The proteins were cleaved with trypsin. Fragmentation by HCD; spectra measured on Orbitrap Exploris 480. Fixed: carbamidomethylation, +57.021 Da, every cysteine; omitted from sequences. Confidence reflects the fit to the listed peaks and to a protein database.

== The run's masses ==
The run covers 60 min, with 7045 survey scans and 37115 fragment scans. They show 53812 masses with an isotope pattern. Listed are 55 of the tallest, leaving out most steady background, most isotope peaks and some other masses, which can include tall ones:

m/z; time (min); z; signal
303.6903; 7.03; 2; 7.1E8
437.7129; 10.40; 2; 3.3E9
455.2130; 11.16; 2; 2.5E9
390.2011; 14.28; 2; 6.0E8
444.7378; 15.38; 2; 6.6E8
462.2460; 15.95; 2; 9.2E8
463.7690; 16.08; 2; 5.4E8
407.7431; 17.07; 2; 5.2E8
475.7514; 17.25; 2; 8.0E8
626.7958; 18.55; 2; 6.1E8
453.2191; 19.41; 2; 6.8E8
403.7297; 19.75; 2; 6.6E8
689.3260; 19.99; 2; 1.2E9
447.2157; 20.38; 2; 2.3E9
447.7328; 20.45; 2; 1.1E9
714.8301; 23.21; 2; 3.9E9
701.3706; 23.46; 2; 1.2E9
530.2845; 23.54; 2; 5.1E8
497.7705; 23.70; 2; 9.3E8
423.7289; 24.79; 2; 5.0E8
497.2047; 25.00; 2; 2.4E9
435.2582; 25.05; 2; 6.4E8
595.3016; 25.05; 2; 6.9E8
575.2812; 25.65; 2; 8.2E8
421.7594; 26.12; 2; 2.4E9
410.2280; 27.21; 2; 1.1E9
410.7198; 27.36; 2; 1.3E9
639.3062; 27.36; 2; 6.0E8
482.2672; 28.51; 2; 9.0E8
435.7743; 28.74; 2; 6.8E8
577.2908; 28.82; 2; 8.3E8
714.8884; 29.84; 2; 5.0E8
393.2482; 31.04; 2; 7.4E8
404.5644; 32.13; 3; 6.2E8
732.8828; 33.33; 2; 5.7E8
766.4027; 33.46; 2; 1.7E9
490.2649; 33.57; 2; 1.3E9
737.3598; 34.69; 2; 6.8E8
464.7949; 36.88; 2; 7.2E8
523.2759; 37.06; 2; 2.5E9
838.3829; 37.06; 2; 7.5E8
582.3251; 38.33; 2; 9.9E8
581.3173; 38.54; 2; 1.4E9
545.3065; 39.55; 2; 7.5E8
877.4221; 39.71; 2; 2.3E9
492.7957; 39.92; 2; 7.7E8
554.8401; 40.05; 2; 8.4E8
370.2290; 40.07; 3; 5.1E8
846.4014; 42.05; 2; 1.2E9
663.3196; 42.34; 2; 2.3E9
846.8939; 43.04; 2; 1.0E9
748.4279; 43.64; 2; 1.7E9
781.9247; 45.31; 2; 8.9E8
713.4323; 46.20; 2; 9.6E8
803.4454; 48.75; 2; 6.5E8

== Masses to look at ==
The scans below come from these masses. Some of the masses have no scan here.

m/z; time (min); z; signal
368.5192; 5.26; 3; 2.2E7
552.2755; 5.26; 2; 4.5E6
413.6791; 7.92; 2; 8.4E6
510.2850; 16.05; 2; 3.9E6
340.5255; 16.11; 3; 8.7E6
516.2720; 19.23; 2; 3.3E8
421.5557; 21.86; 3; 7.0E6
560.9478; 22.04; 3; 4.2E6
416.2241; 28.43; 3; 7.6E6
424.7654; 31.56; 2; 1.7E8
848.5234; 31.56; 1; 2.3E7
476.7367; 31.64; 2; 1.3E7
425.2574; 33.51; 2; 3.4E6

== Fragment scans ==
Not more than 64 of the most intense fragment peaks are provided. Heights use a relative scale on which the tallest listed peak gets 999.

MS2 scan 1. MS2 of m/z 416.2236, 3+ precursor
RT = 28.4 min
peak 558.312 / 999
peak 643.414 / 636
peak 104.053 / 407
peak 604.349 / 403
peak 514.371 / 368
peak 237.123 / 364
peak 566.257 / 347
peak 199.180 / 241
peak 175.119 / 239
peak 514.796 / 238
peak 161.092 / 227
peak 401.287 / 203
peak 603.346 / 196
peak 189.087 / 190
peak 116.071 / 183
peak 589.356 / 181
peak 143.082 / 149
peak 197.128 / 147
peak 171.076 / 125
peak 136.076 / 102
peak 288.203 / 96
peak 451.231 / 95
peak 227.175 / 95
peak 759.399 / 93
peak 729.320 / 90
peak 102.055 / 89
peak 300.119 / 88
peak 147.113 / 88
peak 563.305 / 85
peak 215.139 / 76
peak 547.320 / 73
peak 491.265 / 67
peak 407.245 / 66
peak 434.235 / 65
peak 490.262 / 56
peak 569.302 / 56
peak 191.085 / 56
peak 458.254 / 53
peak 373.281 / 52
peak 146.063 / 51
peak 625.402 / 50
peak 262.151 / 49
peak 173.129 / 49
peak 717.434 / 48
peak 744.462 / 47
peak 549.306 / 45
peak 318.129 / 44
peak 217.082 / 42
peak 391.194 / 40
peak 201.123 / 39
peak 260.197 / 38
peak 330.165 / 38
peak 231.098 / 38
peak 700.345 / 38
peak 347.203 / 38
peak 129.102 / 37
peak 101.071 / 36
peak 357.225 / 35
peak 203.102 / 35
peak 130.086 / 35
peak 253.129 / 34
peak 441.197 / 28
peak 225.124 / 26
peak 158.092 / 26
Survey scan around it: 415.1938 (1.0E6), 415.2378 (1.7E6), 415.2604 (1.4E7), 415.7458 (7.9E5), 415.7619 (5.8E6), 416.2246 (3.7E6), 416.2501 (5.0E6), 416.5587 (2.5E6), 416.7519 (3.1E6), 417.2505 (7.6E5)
Call: MSLRPDLSTAR
ID confidence: 0.99
Other contenders: none in contention
Matched peaks: 104.053 [immonium M], 158.092 [y1-NH3], 175.119 [y1], 191.085 [a2], 347.203 [y3], 357.225 [SLR internal], 434.235 [y4], 458.254 [y8++], 514.796 [y9++], 547.320 [y5], 549.306 [y10-H2O++], 558.312 [y10++], 700.345 [b6], 759.399 [y7]

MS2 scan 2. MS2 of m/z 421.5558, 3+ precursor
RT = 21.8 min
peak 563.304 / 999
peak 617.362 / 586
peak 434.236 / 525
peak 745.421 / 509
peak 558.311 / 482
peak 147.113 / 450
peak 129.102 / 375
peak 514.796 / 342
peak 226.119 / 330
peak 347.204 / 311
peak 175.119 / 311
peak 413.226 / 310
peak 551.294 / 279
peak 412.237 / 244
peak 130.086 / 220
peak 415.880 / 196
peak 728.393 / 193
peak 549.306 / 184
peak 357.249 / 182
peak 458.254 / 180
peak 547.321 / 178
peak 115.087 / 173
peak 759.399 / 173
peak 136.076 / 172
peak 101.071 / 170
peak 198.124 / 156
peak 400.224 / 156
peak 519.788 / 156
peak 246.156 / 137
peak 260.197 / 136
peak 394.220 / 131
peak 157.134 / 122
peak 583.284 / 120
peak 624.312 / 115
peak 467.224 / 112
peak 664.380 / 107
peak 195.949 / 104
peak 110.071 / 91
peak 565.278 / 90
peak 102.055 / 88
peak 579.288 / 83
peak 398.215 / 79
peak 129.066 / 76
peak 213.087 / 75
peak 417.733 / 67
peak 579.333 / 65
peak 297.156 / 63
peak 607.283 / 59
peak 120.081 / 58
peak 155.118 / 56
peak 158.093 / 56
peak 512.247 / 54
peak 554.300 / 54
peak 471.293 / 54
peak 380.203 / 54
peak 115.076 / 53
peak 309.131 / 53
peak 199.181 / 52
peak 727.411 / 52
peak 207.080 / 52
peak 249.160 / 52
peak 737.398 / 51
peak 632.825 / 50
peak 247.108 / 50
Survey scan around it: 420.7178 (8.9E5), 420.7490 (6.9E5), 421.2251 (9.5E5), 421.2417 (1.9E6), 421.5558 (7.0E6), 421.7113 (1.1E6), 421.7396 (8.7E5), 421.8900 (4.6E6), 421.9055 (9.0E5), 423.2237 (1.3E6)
Against scan 1, the neutral mass is about 16.00 Da heavier. Shared peaks include that scan's y1, y3, y4, y5, y7, y8++, y9++ and y10++.
Call: M[Oxidation]SLRPDLSTAR
ID confidence: 0.99
Other contenders: none in contention
Matched peaks: 158.093 [y1-NH3], 175.119 [y1], 207.080 [a2], 246.156 [y2], 347.204 [y3], 380.203 [y7++], 400.224 [prec-CH4SO+++], 415.880 [prec-NH3+++], 434.236 [y4], 458.254 [y8++], 514.796 [y9++], 547.321 [y5], 549.306 [y10-H2O++], 558.311 [y10++], 759.399 [y7]

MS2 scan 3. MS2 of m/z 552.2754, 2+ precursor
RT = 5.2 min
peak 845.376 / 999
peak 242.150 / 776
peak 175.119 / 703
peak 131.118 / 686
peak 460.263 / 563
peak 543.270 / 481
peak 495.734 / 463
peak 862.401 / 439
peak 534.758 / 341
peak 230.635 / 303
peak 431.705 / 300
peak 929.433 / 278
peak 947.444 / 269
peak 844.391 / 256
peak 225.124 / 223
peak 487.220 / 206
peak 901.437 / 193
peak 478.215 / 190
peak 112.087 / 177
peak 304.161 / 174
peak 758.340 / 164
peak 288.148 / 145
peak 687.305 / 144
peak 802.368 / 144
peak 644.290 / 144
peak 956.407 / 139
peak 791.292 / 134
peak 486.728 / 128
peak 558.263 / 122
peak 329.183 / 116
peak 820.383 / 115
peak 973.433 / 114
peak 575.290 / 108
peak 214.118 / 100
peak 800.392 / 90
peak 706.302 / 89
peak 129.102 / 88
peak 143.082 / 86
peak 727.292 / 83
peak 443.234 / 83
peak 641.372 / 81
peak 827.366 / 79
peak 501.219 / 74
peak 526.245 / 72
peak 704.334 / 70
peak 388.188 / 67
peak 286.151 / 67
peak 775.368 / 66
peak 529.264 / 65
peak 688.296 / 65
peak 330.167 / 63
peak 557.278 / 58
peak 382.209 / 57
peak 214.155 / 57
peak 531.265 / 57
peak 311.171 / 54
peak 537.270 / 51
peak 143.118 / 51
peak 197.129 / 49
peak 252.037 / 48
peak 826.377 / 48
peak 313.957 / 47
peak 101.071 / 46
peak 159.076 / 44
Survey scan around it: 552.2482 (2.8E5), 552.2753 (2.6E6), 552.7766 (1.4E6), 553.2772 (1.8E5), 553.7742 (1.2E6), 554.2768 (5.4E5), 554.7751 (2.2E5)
Call: LQSAEDRER
ID confidence: 0.99
Other contenders: none in contention
Matched peaks: 101.071 [immonium Q], 112.087 [immonium R-NH3], 159.076 [SA internal], 175.119 [y1], 214.155 [a2], 225.124 [b2-NH3], 242.150 [b2], 286.151 [y2-H2O], 288.148 [y4++], 304.161 [y2], 311.171 [b3-H2O], 329.183 [b3], 382.209 [b4-H2O], 388.188 [y6++], 431.705 [y7++], 443.234 [y3-NH3], 460.263 [y3], 486.728 [y8-H2O++], 487.220 [y8-NH3++], 495.734 [y8++], 529.264 [b5], 543.270 [prec-H2O++], 557.278 [y4-H2O], 558.263 [y4-NH3], 575.290 [y4], 644.290 [b6], 687.305 [y5-NH3], 704.334 [y5], 758.340 [y6-NH3], 775.368 [y6], 800.392 [b7], 844.391 [y7-H2O], 845.376 [y7-NH3], 862.401 [y7], 901.437 [a8], 929.433 [b8], 973.433 [y8-NH3]

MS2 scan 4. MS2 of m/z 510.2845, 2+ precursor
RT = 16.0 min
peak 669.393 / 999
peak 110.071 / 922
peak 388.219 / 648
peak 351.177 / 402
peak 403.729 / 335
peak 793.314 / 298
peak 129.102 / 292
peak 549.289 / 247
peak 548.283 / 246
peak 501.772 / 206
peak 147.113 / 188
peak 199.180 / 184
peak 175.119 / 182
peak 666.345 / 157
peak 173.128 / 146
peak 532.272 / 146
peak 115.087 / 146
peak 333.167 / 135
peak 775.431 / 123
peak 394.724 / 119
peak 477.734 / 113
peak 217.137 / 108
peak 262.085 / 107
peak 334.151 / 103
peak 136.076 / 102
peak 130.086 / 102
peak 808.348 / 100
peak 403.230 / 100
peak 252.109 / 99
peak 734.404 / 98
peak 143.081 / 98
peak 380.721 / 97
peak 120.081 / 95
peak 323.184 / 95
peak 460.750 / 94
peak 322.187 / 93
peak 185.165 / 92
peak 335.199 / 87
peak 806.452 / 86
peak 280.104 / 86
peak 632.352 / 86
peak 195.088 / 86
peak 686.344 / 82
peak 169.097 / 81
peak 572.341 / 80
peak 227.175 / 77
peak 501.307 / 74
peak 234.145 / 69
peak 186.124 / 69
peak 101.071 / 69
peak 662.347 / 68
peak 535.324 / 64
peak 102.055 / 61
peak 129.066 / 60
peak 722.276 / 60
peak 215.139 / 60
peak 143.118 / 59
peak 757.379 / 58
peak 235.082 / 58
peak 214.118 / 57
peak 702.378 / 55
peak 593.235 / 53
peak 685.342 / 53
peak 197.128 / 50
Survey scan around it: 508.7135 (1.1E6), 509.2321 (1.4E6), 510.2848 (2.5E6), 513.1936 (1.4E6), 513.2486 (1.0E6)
Call: VNHPALPGSK
ID confidence: 0.99
Other contenders: none in contention
Matched peaks: 110.071 [immonium H], 129.102 [y1-H2O], 130.086 [y1-NH3], 147.113 [y1], 169.097 [PA internal], 186.124 [a2], 214.118 [b2], 234.145 [y2], 252.109 [NH internal], 323.184 [a3], 333.167 [b3-H2O], 334.151 [b3-NH3], 335.199 [y7++], 351.177 [b3], 388.219 [y4], 394.724 [y8-H2O++], 403.729 [y8++], 460.750 [y9++], 501.307 [y5], 501.772 [prec-NH3++], 572.341 [y6], 632.352 [b6], 669.393 [y7], 806.452 [y8]

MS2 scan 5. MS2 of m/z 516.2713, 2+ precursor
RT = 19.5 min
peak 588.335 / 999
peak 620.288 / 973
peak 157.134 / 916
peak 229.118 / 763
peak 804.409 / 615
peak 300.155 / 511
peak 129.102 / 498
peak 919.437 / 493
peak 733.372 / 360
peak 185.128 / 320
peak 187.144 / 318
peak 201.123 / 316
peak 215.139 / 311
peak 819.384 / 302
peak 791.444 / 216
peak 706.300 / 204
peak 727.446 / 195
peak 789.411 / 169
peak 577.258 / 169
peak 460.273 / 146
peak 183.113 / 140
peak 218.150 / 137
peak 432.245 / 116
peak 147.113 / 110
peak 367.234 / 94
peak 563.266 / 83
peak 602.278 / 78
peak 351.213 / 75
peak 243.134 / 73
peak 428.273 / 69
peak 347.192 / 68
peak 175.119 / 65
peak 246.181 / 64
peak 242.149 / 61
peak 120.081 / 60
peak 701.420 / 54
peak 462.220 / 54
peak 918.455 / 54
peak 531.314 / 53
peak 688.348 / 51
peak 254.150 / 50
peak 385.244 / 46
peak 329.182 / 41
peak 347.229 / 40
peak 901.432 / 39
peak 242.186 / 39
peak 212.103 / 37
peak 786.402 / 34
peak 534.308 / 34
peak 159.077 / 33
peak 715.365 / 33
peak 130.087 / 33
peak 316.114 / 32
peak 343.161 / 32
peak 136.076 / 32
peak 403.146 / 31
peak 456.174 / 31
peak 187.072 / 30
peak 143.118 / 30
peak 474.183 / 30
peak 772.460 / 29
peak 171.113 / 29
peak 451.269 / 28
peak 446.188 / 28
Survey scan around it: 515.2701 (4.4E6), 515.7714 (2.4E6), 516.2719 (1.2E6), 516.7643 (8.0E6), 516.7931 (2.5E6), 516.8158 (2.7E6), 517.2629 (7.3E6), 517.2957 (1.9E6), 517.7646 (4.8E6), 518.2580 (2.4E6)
Call: LEGGNDVSLK
ID confidence: 0.65
Other contenders: none in contention
Matched peaks: 129.102 [y1-H2O], 130.087 [y1-NH3], 147.113 [y1], 215.139 [a2], 242.186 [y2-H2O], 243.134 [b2], 300.155 [b3], 329.182 [y6-H2O++], 347.229 [y3], 715.365 [y7-NH3], 789.411 [y8], 901.432 [y9-NH3], 918.455 [y9]

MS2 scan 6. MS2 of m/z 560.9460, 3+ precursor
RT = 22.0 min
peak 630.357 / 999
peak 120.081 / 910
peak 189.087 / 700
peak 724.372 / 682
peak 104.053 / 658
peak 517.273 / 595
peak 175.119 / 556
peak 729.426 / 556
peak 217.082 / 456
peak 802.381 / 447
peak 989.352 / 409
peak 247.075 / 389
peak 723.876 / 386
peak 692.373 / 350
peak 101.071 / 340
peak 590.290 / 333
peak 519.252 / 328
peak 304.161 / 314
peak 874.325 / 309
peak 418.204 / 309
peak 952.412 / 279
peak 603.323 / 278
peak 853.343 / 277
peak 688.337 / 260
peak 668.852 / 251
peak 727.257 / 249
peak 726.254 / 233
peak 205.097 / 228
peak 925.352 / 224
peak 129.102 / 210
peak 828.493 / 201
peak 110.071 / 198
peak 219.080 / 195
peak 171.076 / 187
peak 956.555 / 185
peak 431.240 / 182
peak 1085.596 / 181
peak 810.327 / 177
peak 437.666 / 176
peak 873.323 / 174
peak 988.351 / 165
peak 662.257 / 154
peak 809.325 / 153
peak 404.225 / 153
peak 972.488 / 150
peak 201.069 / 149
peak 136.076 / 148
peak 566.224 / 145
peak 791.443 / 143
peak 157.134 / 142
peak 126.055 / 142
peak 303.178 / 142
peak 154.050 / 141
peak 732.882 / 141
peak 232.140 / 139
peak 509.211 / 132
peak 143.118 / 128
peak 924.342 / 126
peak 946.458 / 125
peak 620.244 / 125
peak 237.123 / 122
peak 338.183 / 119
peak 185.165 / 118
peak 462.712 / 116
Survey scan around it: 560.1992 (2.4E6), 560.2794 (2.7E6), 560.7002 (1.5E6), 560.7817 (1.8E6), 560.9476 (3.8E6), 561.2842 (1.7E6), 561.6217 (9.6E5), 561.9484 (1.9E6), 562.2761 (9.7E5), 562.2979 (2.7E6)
Call: SEQGGHEQVVLVQDR
ID confidence: 0.99
Other contenders: none in contention
Matched peaks: 101.071 [immonium Q], 110.071 [immonium H], 175.119 [y1], 189.087 [a2], 217.082 [b2], 418.204 [y3], 517.273 [y4], 603.323 [y10-NH3++], 630.357 [y5], 668.852 [y12++], 723.876 [y13-H2O++], 724.372 [y13-NH3++], 729.426 [y6], 732.882 [y13++], 828.493 [y7], 853.343 [b8], 952.412 [b9], 956.555 [y8], 1085.596 [y9]
Another precursor seems to contribute: MDFCM[Oxidation]DER/2 at m/z 560.20, with 247.075 [b2], 304.161 [y2], 566.224 [y4], 726.254 [y5], 873.323 [y6], 988.351 [y7]

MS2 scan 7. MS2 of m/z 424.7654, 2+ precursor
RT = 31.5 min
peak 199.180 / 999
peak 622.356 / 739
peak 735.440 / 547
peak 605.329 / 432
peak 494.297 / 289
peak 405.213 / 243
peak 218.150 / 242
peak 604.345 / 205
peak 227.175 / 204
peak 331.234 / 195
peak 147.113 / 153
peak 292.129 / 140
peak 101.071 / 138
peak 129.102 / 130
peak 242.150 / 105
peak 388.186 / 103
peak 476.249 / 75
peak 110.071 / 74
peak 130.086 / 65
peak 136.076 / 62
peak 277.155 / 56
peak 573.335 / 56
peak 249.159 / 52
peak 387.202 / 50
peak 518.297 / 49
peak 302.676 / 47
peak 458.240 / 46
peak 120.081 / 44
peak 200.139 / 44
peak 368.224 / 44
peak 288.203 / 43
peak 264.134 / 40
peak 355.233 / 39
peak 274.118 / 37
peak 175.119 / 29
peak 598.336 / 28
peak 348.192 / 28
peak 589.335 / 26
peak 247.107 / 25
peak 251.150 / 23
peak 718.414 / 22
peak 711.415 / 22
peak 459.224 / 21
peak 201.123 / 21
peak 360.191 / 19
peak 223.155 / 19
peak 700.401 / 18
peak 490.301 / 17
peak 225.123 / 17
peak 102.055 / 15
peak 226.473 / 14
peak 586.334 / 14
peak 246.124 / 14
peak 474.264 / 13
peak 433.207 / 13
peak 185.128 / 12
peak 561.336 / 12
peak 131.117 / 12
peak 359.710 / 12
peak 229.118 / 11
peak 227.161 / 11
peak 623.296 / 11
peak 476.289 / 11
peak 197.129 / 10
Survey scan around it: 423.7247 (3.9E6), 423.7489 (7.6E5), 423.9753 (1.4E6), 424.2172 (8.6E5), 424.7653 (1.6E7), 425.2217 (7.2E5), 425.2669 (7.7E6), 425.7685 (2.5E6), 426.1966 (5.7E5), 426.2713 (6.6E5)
Call: LLQYLAK
ID confidence: 0.99
Other contenders: none in contention
Matched peaks: 101.071 [immonium Q], 129.102 [y1-H2O], 130.086 [y1-NH3], 136.076 [immonium Y], 147.113 [y1], 185.128 [LA internal], 199.180 [a2], 200.139 [y2-H2O], 201.123 [y2-NH3], 218.150 [y2], 227.175 [b2], 242.150 [LQ internal], 249.159 [YL-CO internal], 264.134 [QY-CO internal], 277.155 [YL internal], 292.129 [QY internal], 331.234 [y3], 348.192 [YLA internal], 355.233 [b3], 359.710 [y6-NH3++], 368.224 [y6++], 405.213 [LQY internal], 476.249 [QYLA internal], 476.289 [y4-H2O], 490.301 [a4], 494.297 [y4], 518.297 [b4], 605.329 [y5-NH3], 622.356 [y5], 718.414 [y6-NH3], 735.440 [y6]

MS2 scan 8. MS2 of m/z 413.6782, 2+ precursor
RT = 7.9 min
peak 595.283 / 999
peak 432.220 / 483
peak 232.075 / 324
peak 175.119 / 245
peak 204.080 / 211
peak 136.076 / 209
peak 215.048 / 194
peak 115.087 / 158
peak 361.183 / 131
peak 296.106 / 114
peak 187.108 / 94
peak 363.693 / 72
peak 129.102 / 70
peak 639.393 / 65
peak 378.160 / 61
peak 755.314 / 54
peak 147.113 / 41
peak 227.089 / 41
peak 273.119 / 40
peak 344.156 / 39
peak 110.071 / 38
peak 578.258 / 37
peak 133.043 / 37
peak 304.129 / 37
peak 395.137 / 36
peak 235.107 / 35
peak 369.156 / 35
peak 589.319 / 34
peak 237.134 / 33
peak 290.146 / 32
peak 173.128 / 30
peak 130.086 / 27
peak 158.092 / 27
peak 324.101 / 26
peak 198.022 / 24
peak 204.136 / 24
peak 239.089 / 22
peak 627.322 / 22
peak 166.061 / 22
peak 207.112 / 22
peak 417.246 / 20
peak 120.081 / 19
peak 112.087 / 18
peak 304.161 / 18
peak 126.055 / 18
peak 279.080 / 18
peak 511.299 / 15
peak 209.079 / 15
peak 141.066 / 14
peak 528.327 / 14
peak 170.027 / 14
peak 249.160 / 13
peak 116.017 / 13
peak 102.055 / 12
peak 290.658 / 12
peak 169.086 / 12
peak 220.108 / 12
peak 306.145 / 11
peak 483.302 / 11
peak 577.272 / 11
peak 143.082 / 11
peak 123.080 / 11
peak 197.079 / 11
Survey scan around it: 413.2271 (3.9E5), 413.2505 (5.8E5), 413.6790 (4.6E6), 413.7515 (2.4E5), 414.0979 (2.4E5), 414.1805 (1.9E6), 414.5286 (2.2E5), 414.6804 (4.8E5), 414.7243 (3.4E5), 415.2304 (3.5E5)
Call: ACYAADR
ID confidence: 0.99
Other contenders: none in contention
Matched peaks: 112.087 [immonium R-NH3], 115.087 [AA-CO internal], 133.043 [immonium C(cam)], 136.076 [immonium Y], 143.082 [AA internal], 158.092 [y1-NH3], 175.119 [y1], 204.080 [a2], 207.112 [YA-CO internal], 232.075 [b2], 235.107 [YA internal], 273.119 [y2-NH3], 290.146 [y2], 296.106 [CY-CO internal], 306.145 [YAA internal], 324.101 [CY internal], 344.156 [y3-NH3], 361.183 [y3], 369.156 [y6-H2O++], 378.160 [y6++], 395.137 [b3], 432.220 [y4], 577.272 [y5-H2O], 578.258 [y5-NH3], 595.283 [y5], 755.314 [y6]

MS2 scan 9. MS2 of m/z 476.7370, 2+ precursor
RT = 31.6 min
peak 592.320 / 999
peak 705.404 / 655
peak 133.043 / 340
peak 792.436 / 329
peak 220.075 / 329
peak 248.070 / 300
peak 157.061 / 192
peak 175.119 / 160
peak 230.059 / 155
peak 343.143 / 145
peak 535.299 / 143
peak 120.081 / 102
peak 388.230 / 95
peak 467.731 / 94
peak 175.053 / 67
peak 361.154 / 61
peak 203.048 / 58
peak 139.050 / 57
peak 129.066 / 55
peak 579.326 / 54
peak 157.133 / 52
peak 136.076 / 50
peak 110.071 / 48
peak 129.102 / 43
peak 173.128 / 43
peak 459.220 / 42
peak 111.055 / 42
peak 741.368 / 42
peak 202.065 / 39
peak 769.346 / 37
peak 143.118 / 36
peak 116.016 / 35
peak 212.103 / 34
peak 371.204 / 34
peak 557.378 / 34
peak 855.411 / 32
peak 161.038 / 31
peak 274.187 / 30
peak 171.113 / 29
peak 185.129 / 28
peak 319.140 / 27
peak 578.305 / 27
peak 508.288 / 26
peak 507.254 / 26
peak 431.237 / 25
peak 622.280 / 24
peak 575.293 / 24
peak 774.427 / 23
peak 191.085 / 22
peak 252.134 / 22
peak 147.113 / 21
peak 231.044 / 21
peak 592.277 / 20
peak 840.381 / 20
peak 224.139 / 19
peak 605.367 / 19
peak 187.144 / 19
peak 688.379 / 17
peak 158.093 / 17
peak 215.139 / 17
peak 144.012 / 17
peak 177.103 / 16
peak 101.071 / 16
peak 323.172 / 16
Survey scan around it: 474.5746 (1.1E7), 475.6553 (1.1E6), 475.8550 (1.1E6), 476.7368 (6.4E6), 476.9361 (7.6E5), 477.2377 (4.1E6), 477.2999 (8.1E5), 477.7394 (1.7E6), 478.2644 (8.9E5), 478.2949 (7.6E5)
Call: CSLGFNVR
ID confidence: 0.99
Other contenders: none in contention
Matched peaks: 120.081 [immonium F], 133.043 [a1], 143.118 [LG-CO internal], 158.093 [y1-NH3], 171.113 [LG internal], 175.119 [y1], 220.075 [a2], 230.059 [b2-H2O], 248.070 [b2], 274.187 [y2], 319.140 [GFN internal], 343.143 [b3-H2O], 361.154 [b3], 371.204 [y3-NH3], 388.230 [y3], 467.731 [prec-H2O++], 535.299 [y4], 575.293 [y5-NH3], 592.320 [y5], 688.379 [y6-NH3], 705.404 [y6], 774.427 [y7-H2O], 792.436 [y7]

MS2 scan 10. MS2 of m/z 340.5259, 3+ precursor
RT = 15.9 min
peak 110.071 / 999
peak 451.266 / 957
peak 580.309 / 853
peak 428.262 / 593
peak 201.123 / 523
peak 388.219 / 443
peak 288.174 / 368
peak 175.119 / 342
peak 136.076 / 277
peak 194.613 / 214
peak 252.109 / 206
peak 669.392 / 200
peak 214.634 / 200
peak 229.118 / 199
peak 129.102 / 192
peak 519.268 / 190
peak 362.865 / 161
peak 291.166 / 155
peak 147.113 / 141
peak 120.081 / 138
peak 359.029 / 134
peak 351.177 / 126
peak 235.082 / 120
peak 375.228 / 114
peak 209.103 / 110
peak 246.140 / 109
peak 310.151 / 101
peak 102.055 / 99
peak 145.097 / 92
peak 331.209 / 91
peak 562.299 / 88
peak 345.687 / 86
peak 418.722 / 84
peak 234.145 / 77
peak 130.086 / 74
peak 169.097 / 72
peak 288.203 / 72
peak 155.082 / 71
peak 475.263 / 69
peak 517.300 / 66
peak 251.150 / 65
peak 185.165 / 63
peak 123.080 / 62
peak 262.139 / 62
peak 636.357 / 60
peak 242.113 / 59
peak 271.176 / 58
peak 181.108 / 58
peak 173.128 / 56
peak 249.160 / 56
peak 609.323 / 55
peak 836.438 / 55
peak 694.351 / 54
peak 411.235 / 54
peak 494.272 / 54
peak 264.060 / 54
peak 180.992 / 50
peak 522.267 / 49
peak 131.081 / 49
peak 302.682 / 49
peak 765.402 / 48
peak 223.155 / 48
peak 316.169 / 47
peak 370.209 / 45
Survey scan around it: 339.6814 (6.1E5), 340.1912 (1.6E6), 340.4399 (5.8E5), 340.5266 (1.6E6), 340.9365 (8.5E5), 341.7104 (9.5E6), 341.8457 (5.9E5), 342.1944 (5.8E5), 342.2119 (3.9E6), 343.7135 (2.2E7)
The same neutral mass as scan 4, in a different charge state and at about the same time. The peaks in common include scan 4's b3, y1, y2, y4 and y7.
Call: VNHPALPGSK
ID confidence: 0.99
Other contenders: none in contention
Matched peaks: 110.071 [immonium H], 129.102 [y1-H2O], 130.086 [y1-NH3], 147.113 [y1], 194.613 [y4++], 234.145 [y2], 242.113 [PGS internal], 291.166 [y3], 351.177 [b3], 370.209 [y4-H2O], 388.219 [y4], 519.268 [b5], 669.392 [y7]

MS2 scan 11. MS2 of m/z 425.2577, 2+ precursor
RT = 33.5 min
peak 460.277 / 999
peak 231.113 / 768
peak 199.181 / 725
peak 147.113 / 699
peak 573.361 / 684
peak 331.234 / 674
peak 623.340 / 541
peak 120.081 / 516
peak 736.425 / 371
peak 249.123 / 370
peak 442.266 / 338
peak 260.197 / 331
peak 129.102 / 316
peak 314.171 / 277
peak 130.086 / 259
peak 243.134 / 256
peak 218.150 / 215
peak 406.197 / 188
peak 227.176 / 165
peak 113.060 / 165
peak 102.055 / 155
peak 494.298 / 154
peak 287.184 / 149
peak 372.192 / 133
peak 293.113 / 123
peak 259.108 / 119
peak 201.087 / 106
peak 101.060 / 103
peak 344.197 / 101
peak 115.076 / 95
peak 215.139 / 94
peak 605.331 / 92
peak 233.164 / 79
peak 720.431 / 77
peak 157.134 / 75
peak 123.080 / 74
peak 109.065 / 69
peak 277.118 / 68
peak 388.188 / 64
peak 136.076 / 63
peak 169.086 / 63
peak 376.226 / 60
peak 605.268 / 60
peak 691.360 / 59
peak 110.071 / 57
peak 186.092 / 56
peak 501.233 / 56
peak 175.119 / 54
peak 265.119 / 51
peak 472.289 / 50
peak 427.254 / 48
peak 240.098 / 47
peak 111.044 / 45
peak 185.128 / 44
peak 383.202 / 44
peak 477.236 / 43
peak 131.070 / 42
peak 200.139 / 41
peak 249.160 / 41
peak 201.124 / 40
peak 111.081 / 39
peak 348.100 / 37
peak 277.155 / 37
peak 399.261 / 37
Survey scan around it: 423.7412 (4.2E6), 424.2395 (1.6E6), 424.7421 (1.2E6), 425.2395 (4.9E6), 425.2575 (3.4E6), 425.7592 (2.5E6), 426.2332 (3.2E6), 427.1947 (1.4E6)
Relative to scan 7, the neutral mass is about 0.98 Da heavier. Shared peaks include scan 7's b2, y1, y2, y3 and y4. Shifted by that mass: scan 7's y5 to 623.340, y6 to 736.425.
Call: LLQ[Deamidated]YLAK
ID confidence: 0.99
Other contenders: none in contention
Matched peaks: 129.102 [y1-H2O], 130.086 [y1-NH3], 136.076 [immonium Y], 147.113 [y1], 199.181 [a2], 200.139 [y2-H2O], 201.124 [y2-NH3], 218.150 [y2], 227.176 [b2], 331.234 [y3], 406.197 [LQ[Deamidated]Y internal], 477.236 [Q[Deamidated]YLA internal], 494.298 [y4], 623.340 [y5], 736.425 [y6]

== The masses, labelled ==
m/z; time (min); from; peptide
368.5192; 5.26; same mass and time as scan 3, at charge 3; LQSAEDRER
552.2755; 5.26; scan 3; LQSAEDRER
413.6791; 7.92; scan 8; ACYAADR
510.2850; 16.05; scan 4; VNHPALPGSK
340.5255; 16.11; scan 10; VNHPALPGSK
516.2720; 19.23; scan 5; LEGGNDVSLK (uncertain)
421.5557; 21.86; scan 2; M[Oxidation]SLRPDLSTAR
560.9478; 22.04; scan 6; SEQGGHEQVVLVQDR
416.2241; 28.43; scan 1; MSLRPDLSTAR
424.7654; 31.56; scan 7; LLQYLAK
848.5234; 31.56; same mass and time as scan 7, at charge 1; LLQYLAK
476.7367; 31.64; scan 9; CSLGFNVR
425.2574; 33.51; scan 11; LLQ[Deamidated]YLAK